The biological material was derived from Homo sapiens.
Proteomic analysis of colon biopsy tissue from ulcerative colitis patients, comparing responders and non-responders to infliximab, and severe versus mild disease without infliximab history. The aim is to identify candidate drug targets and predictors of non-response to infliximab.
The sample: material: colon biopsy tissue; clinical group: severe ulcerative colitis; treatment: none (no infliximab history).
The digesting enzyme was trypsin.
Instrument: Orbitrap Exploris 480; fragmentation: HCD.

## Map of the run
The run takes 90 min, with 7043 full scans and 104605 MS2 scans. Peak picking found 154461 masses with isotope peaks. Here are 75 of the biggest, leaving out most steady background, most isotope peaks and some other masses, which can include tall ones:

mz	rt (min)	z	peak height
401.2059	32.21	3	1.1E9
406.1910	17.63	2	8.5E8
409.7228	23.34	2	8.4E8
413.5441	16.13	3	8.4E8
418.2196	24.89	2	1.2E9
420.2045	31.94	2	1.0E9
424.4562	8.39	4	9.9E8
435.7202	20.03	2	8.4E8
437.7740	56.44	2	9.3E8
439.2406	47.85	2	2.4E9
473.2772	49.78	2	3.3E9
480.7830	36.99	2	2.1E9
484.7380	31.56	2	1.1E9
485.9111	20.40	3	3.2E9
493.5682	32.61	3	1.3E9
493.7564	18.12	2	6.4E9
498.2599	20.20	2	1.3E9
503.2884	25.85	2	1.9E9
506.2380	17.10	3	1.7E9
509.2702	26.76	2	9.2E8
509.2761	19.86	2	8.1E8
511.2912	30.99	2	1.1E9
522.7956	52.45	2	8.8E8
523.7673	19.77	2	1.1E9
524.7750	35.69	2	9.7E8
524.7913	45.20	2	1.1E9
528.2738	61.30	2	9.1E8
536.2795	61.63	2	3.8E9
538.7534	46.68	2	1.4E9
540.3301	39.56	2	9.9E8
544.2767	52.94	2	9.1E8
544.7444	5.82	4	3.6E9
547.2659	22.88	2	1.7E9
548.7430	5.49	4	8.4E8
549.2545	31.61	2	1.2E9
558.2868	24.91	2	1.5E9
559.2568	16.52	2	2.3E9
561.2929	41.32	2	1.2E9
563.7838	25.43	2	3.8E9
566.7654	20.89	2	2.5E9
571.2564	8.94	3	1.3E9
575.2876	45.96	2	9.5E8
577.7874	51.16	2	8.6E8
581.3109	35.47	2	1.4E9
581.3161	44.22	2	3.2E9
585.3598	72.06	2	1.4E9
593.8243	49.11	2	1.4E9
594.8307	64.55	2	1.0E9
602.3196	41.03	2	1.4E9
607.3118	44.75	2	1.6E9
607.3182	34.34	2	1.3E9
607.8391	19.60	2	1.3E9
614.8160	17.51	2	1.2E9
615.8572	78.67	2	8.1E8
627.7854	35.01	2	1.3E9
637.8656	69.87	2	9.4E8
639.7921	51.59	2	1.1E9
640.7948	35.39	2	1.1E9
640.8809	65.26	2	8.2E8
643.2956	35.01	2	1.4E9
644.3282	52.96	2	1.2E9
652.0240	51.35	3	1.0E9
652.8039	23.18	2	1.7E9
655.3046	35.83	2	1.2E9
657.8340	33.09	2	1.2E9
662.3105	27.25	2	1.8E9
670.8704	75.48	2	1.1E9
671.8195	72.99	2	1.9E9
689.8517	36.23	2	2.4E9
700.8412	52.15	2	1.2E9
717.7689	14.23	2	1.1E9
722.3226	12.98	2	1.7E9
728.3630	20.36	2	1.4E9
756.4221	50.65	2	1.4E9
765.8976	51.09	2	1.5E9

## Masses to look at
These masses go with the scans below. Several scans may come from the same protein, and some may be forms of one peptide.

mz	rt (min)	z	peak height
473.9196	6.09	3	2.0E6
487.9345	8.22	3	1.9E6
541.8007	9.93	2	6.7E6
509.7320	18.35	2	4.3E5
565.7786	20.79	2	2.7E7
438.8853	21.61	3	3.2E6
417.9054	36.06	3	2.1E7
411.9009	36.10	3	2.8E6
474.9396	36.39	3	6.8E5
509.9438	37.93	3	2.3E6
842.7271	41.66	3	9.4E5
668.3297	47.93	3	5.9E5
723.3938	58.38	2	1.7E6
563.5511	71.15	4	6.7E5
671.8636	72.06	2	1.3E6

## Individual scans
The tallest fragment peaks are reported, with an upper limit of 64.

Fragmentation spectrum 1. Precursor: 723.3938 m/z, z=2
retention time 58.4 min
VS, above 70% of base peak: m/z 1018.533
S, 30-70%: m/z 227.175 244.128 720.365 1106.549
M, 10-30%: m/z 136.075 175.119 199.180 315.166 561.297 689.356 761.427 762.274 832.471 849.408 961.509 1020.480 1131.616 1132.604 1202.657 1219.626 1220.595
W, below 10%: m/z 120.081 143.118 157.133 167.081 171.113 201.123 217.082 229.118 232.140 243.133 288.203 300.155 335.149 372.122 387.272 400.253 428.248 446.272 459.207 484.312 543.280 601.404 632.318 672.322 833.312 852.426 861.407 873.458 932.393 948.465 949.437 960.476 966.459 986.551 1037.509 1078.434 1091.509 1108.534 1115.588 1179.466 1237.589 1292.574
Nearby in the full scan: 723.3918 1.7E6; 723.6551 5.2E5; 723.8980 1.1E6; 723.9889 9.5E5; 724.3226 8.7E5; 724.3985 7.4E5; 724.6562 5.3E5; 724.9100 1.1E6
Labelled peaks: [(175.119, "y1 +R"), (288.203, "y2 +L"), (387.272, "y3 +V"), (601.404, "y5 +TI"), (761.427, "y6 +C(cam)"), (832.471, "y7 +A"), (961.509, "y8 +E"), (1018.533, "y9 +G"), (1131.616, "y10 +L"), (1202.657, "y11 +A"), (244.128, "b3 +SGV"), (315.166, "b4 +A"), (428.248, "b5 +L"), (400.253, "a5"), (300.155, "int(LGE)")]
Best hit: SGVALGEAC(cam)TIVLR
Estimated probability: 0.99
Protein: T-complex protein 1 subunit beta (CCT2, P78371)

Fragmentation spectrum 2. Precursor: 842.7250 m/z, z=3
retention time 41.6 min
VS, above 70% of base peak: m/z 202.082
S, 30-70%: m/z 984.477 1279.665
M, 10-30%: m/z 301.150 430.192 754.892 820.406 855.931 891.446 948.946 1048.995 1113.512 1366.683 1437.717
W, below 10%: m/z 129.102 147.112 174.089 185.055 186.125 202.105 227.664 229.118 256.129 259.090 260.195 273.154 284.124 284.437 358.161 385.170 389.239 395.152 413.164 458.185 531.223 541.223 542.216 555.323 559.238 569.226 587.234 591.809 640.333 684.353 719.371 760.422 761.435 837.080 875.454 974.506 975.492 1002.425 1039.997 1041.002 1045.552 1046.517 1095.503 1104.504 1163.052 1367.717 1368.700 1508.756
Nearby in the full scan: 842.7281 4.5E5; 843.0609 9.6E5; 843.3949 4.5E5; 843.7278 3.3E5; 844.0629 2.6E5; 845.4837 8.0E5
Labelled peaks: [(147.112, "y1 +K"), (260.195, "y2 +L"), (389.239, "y3 +E"), (760.422, "y7"), (875.454, "y8 +D"), (974.506, "y9 +V"), (1045.552, "y10 +A"), (591.809, "y11 2+ +H"), (1279.665, "y12 +P"), (640.333, "y12 2+"), (1366.683, "y13 +S"), (1437.717, "y14 +A"), (719.371, "y14 2+"), (1508.756, "y15 +A"), (754.892, "y15 2+"), (820.406, "y16 2+ +M"), (855.931, "y17 2+ +A"), (891.446, "y18 2+ +A"), (948.946, "y19 2+ +D"), (984.477, "y20 2+ +A"), (1048.995, "y21 2+ +E"), (1113.512, "y22 2+ +E"), (1163.052, "y23 2+ +V"), (202.082, "b2 +SN"), (301.150, "b3 +V"), (430.192, "b4 +E"), (559.238, "b5 +E"), (129.102, "y1-H2O"), (1039.997, "y21-H2O 2+"), (1104.504, "y22-H2O 2+"), (185.055, "b2-NH3"), (284.124, "b3-NH3"), (413.164, "b4-NH3"), (541.223, "b5-H2O"), (542.216, "b5-NH3"), (174.089, "a2"), (273.154, "a3"), (229.118, "int(VE)"), (256.129, "int(ASP)"), (259.090, "int(EE)"), (358.161, "int(VEE)")]
Best hit: SNVEEADAAMAASPHAVDGNTVELK
Estimated probability: 0.99
Protein: Heterogeneous nuclear ribonucleoprotein A0 (HNRNPA0, Q13151)

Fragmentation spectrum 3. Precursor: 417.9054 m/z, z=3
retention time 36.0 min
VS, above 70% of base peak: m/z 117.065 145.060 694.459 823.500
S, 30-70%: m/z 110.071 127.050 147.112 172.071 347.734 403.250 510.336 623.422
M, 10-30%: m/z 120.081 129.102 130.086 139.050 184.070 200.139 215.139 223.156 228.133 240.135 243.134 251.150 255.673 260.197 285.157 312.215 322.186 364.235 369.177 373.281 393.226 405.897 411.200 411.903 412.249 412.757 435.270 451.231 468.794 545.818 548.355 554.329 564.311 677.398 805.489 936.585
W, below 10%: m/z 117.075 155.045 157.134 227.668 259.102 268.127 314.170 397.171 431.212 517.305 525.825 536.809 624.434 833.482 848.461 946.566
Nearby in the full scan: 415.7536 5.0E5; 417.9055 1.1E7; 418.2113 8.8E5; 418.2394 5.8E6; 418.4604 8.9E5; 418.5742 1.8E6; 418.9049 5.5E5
Labelled peaks: [(147.112, "y1 +K"), (260.197, "y2 +I"), (373.281, "y3 +I"), (510.336, "y4 +H"), (255.673, "y4 2+"), (623.422, "y5 +I"), (312.215, "y5 2+"), (694.459, "y6 +A"), (347.734, "y6 2+"), (823.500, "y7 +E"), (412.249, "y7 2+"), (936.585, "y8 +L"), (468.794, "y8 2+"), (525.825, "y9 2+ +N"), (554.329, "y10 2+ +G"), (145.060, "b2 +GS"), (129.102, "y1-H2O"), (130.086, "y1-NH3"), (805.489, "y7-H2O"), (403.250, "y7-H2O 2+"), (517.305, "y9-NH3 2+"), (545.818, "y10-NH3 2+"), (127.050, "b2-H2O"), (184.070, "b3-H2O"), (411.200, "b5-H2O"), (431.212, "b9-H2O 2+"), (117.065, "a2"), (411.903, "precursor-H2O 3+"), (172.071, "int(GN)"), (200.139, "int(NL-CO)"), (215.139, "int(LE-CO)"), (223.156, "int(IH-CO)"), (228.133, "int(NL)"), (243.134, "int(LE)"), (251.150, "int(IH)"), (259.102, "int(SGN)"), (285.157, "int(GNL)"), (314.170, "int(LEA)"), (322.186, "int(AIH)"), (364.235, "int(IHI)"), (435.270, "int(AIHI)"), (451.231, "int(EAIH)"), (110.071, "immonium H")]
Best hit: GSGNLEAIHIIK
Estimated probability: 0.99
Protein: T-complex protein 1 subunit beta (CCT2, P78371)

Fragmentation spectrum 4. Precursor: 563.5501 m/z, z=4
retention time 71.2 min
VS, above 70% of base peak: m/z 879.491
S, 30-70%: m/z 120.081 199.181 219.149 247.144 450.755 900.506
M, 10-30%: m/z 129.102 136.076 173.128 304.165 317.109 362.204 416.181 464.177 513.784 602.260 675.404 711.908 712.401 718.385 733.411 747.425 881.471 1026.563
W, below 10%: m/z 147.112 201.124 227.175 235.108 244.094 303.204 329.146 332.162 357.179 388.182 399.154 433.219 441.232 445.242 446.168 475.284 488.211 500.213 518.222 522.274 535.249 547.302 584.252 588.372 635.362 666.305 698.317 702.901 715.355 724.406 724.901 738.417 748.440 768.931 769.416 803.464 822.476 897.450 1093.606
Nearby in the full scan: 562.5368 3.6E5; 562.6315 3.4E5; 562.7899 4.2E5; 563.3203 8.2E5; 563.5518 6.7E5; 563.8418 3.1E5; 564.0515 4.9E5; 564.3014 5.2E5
Labelled peaks: [(147.112, "y1 +K"), (522.274, "y4 +THH"), (635.362, "y5 +L"), (748.440, "y6 +L"), (1093.606, "y9 +SSK(carb)"), (547.302, "y9 2+"), (733.411, "y13 2+"), (768.931, "y14 2+ +A"), (244.094, "b2 +QD"), (357.179, "b3 +L"), (488.211, "b4 +M"), (602.260, "b5 +N"), (715.355, "b6 +I"), (129.102, "y1-H2O"), (724.406, "y13-H2O 2+"), (724.901, "y13-NH3 2+"), (584.252, "b5-H2O"), (698.317, "b6-NH3")]
Best hit: QDLMNIAGTTLSSK(carb)LLTHHK
Estimated probability: 0.35
Next best: other - 0.65
Protein: T-complex protein 1 subunit beta (CCT2, P78371), if the peptide is right

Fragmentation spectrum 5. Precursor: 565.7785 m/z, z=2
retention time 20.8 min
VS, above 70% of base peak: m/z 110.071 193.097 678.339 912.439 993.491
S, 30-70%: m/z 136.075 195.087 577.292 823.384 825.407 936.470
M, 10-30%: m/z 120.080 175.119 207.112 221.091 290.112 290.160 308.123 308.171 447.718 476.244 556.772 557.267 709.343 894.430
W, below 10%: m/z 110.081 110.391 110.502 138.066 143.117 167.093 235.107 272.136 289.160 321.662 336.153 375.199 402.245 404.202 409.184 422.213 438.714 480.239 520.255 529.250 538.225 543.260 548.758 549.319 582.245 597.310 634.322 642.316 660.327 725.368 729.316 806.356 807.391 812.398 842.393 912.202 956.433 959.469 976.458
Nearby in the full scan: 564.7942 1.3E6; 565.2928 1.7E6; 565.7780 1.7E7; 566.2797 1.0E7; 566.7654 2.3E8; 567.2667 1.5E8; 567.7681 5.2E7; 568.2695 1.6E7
Labelled peaks: [(175.119, "y1 +R"), (289.160, "y2 +N"), (402.245, "y3 +I"), (709.343, "y5 +C(cam)F"), (823.384, "y6 +N"), (936.470, "y7 +I"), (993.491, "y8 +G"), (195.087, "b2 +HG"), (308.171, "b3 +I"), (422.213, "b4 +N"), (582.245, "b5 +C(cam)"), (729.316, "b6 +F"), (842.393, "b7 +I"), (956.433, "b8 +N"), (272.136, "y2-NH3"), (806.356, "y6-NH3"), (976.458, "y8-NH3"), (290.160, "b3-H2O"), (404.202, "b4-H2O"), (167.093, "a2"), (556.772, "precursor-H2O 2+"), (557.267, "precursor-NH3 2+"), (110.071, "immonium H"), (120.080, "immonium F")]
Best hit: HGINC(cam)FINR
Estimated probability: 0.99
Protein: T-complex protein 1 subunit beta (CCT2, P78371)
Probably co-isolated: GYSFTTTAER, charge 2, m/z 566.76; its peaks: b2 221.091, b3 308.123, y3 375.199, y4 476.244, y5 577.292, y6 678.339, y7 825.407, y8 912.439

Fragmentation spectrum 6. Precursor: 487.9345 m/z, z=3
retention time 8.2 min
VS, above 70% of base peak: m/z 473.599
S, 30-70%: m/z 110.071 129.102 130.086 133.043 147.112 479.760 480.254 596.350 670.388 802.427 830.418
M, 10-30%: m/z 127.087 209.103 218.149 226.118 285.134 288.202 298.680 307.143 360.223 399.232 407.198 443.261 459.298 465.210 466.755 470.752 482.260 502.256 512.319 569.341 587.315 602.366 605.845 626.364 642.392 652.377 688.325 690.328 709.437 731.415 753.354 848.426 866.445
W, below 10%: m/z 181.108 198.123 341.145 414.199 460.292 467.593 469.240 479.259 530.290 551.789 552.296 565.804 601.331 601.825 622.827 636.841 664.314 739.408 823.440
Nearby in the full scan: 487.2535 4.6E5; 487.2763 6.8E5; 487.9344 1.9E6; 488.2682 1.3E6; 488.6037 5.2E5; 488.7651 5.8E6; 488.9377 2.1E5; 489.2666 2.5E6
Labelled peaks: [(147.112, "y1 +K"), (218.149, "y2 +A"), (360.223, "y4 +AA"), (596.350, "y6 +HV"), (298.680, "y6 2+"), (709.437, "y7 +L"), (209.103, "b2 +HA"), (866.445, "b9"), (502.256, "b10 2+ +H"), (551.789, "b11 2+ +V"), (622.827, "b13 2+ +AA"), (129.102, "y1-H2O"), (130.086, "y1-NH3"), (664.314, "b7-H2O"), (181.108, "a2"), (482.260, "precursor-NH3 3+"), (110.071, "immonium H"), (552.296, "b11 2+ iso1")]
Best hit: HAK(carb)SGGTALHVAAAK
Estimated probability: 0.80
Next best: other - 0.20
Protein: Protein phosphatase 1 regulatory subunit 12A (PPP1R12A, O14974), if the peptide is right

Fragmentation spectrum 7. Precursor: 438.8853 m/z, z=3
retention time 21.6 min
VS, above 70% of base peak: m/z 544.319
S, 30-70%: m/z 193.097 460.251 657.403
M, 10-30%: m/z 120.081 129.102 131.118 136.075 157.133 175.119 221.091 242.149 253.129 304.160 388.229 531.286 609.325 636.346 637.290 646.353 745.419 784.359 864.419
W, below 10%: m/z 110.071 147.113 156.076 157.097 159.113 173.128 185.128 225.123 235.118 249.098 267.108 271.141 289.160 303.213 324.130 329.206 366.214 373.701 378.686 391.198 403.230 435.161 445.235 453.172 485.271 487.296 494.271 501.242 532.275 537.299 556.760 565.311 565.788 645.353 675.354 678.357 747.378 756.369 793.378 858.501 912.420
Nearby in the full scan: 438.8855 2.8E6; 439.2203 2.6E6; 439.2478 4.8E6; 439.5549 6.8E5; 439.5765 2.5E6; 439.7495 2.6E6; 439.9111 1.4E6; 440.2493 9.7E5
Labelled peaks: [(175.119, "y1 +R"), (304.160, "y2 +E"), (403.230, "y3 +V"), (460.251, "y4 +G"), (531.286, "y5 +A"), (678.357, "y6 +F"), (793.378, "y7 +D"), (864.419, "y8 +A"), (501.242, "y9 2+ +H"), (185.128, "b2 +AI"), (637.290, "b6"), (784.359, "b7 +F"), (912.420, "b9 +AG"), (556.760, "y10-H2O 2+"), (157.133, "a2"), (756.369, "a7"), (324.130, "int(HAD)"), (453.172, "int(EHAD)"), (110.071, "immonium H"), (120.081, "immonium F")]
Best hit: AIEHADFAGVER
Estimated probability: 0.99
Protein: T-complex protein 1 subunit beta (CCT2, P78371)

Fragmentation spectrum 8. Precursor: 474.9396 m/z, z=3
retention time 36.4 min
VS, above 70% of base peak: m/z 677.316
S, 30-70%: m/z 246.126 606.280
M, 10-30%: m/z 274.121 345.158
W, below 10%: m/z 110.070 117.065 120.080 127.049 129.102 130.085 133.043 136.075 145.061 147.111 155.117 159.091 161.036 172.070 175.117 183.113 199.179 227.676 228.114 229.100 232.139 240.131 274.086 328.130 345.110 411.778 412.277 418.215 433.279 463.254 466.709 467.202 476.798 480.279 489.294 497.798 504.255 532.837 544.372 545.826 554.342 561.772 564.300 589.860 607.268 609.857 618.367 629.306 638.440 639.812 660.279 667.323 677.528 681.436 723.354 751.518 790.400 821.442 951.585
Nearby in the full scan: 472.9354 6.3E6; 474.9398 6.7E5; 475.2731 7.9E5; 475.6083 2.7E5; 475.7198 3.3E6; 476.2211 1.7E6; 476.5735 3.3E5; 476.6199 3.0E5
Labelled peaks: [(147.111, "y1 +K"), (544.372, "y4 +IIK(carb)"), (681.436, "y5 +H"), (433.279, "y7 2+ +AI"), (497.798, "y8 2+ +E"), (554.342, "y9 2+ +L"), (145.061, "b2 +GS"), (129.102, "y1-H2O"), (130.085, "y1-NH3"), (489.294, "y8-NH3 2+"), (545.826, "y9-NH3 2+"), (127.049, "b2-H2O"), (117.065, "a2"), (110.070, "immonium H")]
Best hit: GSGNLEAIHIIK(carb)K
Estimated probability: 0.40
Next best: other - 0.60
Protein: T-complex protein 1 subunit beta (CCT2, P78371), if the peptide is right

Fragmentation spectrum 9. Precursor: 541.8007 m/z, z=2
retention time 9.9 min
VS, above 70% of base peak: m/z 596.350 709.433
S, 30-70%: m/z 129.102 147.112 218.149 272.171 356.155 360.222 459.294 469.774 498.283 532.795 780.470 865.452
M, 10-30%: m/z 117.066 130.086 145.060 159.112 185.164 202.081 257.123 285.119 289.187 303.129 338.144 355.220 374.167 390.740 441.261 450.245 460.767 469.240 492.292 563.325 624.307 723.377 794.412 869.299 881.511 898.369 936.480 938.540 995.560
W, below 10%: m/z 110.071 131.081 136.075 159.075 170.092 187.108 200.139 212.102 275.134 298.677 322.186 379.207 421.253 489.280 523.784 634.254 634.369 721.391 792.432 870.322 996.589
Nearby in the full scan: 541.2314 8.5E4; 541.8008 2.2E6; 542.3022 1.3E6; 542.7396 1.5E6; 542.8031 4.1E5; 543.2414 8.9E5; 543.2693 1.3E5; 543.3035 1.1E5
Labelled peaks: [(147.112, "y1 +K"), (218.149, "y2 +A"), (289.187, "y3 +A"), (360.222, "y4 +A"), (459.294, "y5 +V"), (596.350, "y6 +H"), (298.677, "y6 2+"), (709.433, "y7 +L"), (355.220, "y7 2+"), (780.470, "y8 +A"), (390.740, "y8 2+"), (881.511, "y9 +T"), (441.261, "y9 2+"), (938.540, "y10 +G"), (469.774, "y10 2+"), (995.560, "y11 +G"), (498.283, "y11 2+"), (145.060, "b2 +SG"), (202.081, "b3 +G"), (303.129, "b4 +T"), (374.167, "b5 +A"), (624.307, "b7 +LH"), (723.377, "b8 +V"), (794.412, "b9 +A"), (865.452, "b10 +A"), (936.480, "b11 +A"), (129.102, "y1-H2O"), (130.086, "y1-NH3"), (200.139, "y2-H2O"), (460.767, "y10-H2O 2+"), (489.280, "y11-H2O 2+"), (285.119, "b4-H2O"), (356.155, "b5-H2O"), (469.240, "b6-H2O"), (117.066, "a2"), (275.134, "a4"), (532.795, "precursor-H2O 2+"), (131.081, "int(GT-CO)"), (159.075, "int(GT)"), (322.186, "int(ALH)"), (379.207, "int(HVAA)"), (421.253, "int(ALHV)"), (110.071, "immonium H")]
Best hit: SGGTALHVAAAK
Estimated probability: 0.99
Protein: Protein phosphatase 1 regulatory subunit 12A (PPP1R12A, O14974)

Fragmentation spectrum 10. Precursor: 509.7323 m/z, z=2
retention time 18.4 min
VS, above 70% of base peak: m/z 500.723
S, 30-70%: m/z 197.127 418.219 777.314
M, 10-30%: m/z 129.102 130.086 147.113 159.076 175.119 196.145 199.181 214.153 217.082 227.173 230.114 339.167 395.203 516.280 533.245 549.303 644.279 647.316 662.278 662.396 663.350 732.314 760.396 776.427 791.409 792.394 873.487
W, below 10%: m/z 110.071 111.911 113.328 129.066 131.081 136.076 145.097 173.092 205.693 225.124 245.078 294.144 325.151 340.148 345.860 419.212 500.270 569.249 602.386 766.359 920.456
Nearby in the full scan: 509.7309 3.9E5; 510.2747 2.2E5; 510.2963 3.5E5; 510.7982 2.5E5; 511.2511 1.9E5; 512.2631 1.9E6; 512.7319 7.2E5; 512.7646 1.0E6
Labelled peaks: none made
Best hit: no reliable match

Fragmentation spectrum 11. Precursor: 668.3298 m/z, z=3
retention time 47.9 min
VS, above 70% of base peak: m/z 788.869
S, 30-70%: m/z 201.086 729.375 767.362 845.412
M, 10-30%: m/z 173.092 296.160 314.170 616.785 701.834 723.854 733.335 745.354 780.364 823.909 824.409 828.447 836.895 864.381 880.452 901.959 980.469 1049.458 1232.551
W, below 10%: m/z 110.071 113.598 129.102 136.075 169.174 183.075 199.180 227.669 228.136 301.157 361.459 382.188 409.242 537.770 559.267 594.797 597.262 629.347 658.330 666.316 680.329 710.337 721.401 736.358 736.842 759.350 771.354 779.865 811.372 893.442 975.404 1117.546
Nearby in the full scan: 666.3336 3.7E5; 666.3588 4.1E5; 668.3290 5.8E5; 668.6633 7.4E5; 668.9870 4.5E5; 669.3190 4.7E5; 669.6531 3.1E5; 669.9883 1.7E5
Labelled peaks: [(721.401, "y5"), (980.469, "y8 +GSD"), (1117.546, "y9 +H"), (559.267, "y9 2+"), (1232.551, "y10 +D"), (616.785, "y10 2+"), (666.316, "y11 2+ +V"), (701.834, "y12 2+ +A"), (745.354, "y13 2+ +S"), (788.869, "y14 2+ +S"), (845.412, "y15 2+ +L"), (901.959, "y16 2+ +L"), (201.086, "b2 +EA"), (314.170, "b3 +L"), (736.358, "y13-H2O 2+"), (736.842, "y13-NH3 2+"), (779.865, "y14-H2O 2+"), (780.364, "y14-NH3 2+"), (836.895, "y15-NH3 2+"), (893.442, "y16-NH3 2+"), (183.075, "b2-H2O"), (296.160, "b3-H2O"), (409.242, "b4-H2O"), (173.092, "a2"), (110.071, "immonium H")]
Best hit: EALLSSAVDHGSDEVK(carb)FR
Estimated probability: 0.60
Next best: other - 0.40
Protein: T-complex protein 1 subunit beta (CCT2, P78371), if the peptide is right

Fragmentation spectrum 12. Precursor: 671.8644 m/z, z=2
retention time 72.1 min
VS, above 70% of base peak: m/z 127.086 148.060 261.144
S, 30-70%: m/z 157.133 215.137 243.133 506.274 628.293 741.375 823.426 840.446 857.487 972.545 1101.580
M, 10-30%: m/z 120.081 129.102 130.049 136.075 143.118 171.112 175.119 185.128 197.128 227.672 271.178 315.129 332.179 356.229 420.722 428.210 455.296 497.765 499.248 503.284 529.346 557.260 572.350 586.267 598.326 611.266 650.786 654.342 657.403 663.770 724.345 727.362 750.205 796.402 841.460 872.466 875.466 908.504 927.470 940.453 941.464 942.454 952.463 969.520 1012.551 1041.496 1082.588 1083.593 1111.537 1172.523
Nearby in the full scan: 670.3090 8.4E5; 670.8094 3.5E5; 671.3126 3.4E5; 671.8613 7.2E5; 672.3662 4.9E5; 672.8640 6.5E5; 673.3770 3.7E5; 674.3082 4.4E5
Labelled peaks: [(148.060, "y1 +E"), (261.144, "y2 +L"), (332.179, "y3 +A"), (503.284, "y4 +K(carb)"), (243.133, "b2 +IE"), (428.210, "b4 +AN"), (557.260, "b5 +E"), (628.293, "b6 +A"), (741.375, "b7 +L"), (840.446, "b8 +V"), (506.274, "b9 2+ +K(carb)"), (1082.588, "b10 +A"), (598.326, "b11 2+ +L"), (130.049, "y1-H2O"), (611.266, "b6-NH3"), (724.345, "b7-NH3"), (823.426, "b8-NH3"), (497.765, "b9-NH3 2+"), (215.137, "a2"), (157.133, "int(AL-CO)"), (185.128, "int(AL)"), (271.178, "int(VK(carb))"), (315.129, "int(EAN)"), (356.229, "int(K(carb)AL)"), (455.296, "int(ALVK(carb))"), (1083.593, "b10 iso1")]
Best hit: IEANEALVK(carb)ALE
Estimated probability: 0.90
Protein: ATP synthase F(1) complex subunit delta, mitochondrial (ATP5F1D, P30049)

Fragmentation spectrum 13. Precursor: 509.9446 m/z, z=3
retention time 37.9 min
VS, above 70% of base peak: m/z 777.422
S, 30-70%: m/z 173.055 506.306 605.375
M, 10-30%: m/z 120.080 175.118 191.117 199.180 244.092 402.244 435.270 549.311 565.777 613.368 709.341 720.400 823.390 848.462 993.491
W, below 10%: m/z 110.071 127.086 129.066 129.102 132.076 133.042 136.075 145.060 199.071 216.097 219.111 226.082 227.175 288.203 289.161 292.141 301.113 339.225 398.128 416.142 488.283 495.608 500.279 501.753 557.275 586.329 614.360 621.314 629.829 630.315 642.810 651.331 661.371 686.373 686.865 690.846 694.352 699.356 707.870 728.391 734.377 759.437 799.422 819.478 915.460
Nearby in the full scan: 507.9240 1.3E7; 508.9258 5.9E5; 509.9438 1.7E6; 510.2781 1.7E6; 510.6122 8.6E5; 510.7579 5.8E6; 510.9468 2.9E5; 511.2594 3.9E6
Relative to scan 5, the neutral mass is about 397.27 Da heavier. The peaks in common include scan 5's y1, y2, y3, y5, y6 and y8. Shifted by that mass: that scan's b4 to 819.478 (b7 here).
Labelled peaks: [(175.118, "y1 +R"), (289.161, "y2 +N"), (402.244, "y3 +I"), (549.311, "y4 +F"), (709.341, "y5 +C(cam)"), (823.390, "y6 +N"), (993.491, "y8 +GI"), (565.777, "y9 2+ +H"), (651.331, "y10 2+ +K(carb)"), (707.870, "y11 2+ +L"), (227.175, "b2 +IL"), (819.478, "b7"), (642.810, "y10-NH3 2+"), (699.356, "y11-NH3 2+"), (199.180, "a2"), (110.071, "immonium H"), (120.080, "immonium F"), (133.042, "immonium C(cam)")]
Best hit: ILK(carb)HGINC(cam)FINR
Estimated probability: 0.90
Protein: T-complex protein 1 subunit beta (CCT2, P78371)

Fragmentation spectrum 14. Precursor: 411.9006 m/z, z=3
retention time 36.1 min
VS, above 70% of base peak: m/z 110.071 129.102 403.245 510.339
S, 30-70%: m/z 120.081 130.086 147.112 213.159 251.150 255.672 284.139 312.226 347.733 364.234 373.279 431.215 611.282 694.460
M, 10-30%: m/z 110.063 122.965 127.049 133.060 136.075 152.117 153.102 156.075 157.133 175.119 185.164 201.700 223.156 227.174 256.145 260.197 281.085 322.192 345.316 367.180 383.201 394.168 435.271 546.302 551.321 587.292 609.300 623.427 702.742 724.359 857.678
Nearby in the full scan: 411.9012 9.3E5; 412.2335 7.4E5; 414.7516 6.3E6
Relative to scan 3, this peptide measures about 18.01 Da lighter. The peaks in common include that scan's y1, y2, y3, y4, y4 2+, y5, y6 and y6 2+. Moved by the same mass: that scan's b2 to 127.049.
Labelled peaks: [(147.112, "y1 +K"), (260.197, "y2 +I"), (373.279, "y3 +I"), (510.339, "y4 +H"), (255.672, "y4 2+"), (623.427, "y5 +I"), (694.460, "y6 +A"), (347.733, "y6 2+"), (127.049, "b2 +GS(-h2o)"), (611.282, "b7"), (724.359, "b8 +I"), (431.215, "b9 2+ +H"), (129.102, "y1-H2O"), (130.086, "y1-NH3"), (403.245, "y7-H2O 2+"), (281.085, "b4-NH3"), (394.168, "b5-NH3"), (156.075, "a3"), (223.156, "int(IH-CO)"), (227.174, "int(II)"), (251.150, "int(IH)"), (364.234, "int(IHI)"), (435.271, "int(AIHI)"), (110.071, "immonium H")]
Best hit: GS(-h2o)GNLEAIHIIK
Estimated probability: 0.75
Next best: GSGNLE(-h2o)AIHIIK - 0.10
The doubt is over which residue is modified.
Protein: T-complex protein 1 subunit beta (CCT2, P78371)

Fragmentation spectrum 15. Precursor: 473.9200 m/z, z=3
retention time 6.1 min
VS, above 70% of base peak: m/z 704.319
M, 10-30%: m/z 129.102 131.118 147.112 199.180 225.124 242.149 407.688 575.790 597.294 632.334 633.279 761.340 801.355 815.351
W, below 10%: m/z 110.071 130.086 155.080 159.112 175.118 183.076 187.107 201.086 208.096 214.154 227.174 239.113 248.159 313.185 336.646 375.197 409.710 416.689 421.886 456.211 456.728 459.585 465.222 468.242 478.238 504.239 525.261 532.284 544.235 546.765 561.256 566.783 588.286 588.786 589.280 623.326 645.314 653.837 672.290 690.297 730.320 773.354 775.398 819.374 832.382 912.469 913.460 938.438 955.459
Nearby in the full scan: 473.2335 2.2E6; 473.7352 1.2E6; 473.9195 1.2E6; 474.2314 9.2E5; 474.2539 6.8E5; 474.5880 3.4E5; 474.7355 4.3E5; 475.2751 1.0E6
Labelled peaks: [(147.112, "y1 +K"), (248.159, "y2 +T"), (532.284, "y4 +HF"), (409.710, "y6 2+ +K(carb)D"), (955.459, "y7 +H"), (478.238, "y7 2+"), (546.765, "y8 2+ +H"), (597.294, "y9 2+ +T"), (653.837, "y10 2+ +L"), (227.174, "b2 +LL"), (129.102, "y1-H2O"), (130.086, "y1-NH3"), (938.438, "y7-NH3"), (588.286, "y9-H2O 2+"), (588.786, "y9-NH3 2+"), (645.314, "y10-NH3 2+"), (199.180, "a2"), (468.242, "precursor-NH3 3+"), (110.071, "immonium H")]
Best hit: LLTHHK(carb)DHFTK
Estimated probability: 0.80
Next best: other - 0.20
Protein: T-complex protein 1 subunit beta (CCT2, P78371), if the peptide is right

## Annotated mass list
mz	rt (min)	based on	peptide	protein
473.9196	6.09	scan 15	LLTHHK(carb)DHFTK (uncertain)	CCT2, if the peptide is right
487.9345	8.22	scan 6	HAK(carb)SGGTALHVAAAK (uncertain)	PPP1R12A, if the peptide is right
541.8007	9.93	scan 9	SGGTALHVAAAK	PPP1R12A
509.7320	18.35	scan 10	unknown	-
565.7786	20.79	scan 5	HGINC(cam)FINR	CCT2
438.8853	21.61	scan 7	AIEHADFAGVER	CCT2
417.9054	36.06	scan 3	GSGNLEAIHIIK	CCT2
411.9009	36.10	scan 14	GS(-h2o)GNLEAIHIIK (site uncertain)	CCT2
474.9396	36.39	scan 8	GSGNLEAIHIIK(carb)K (only a guess)	CCT2, if the peptide is right
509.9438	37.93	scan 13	ILK(carb)HGINC(cam)FINR	CCT2
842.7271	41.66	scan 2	SNVEEADAAMAASPHAVDGNTVELK	HNRNPA0
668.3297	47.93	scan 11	EALLSSAVDHGSDEVK(carb)FR (uncertain)	CCT2, if the peptide is right
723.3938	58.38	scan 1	SGVALGEAC(cam)TIVLR	CCT2
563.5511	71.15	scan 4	QDLMNIAGTTLSSK(carb)LLTHHK (only a guess)	CCT2, if the peptide is right
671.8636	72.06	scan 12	IEANEALVK(carb)ALE	ATP5F1D

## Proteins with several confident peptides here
- Scans 1, 3, 5, 7, 13 and 14: 5 peptides of T-complex protein 1 subunit beta (CCT2, P78371). These scans cover residues 192-203, 282-293, 311-322 and 363-376 of its 535 residues. Scans 4, 8, 11 and 15 may belong here too.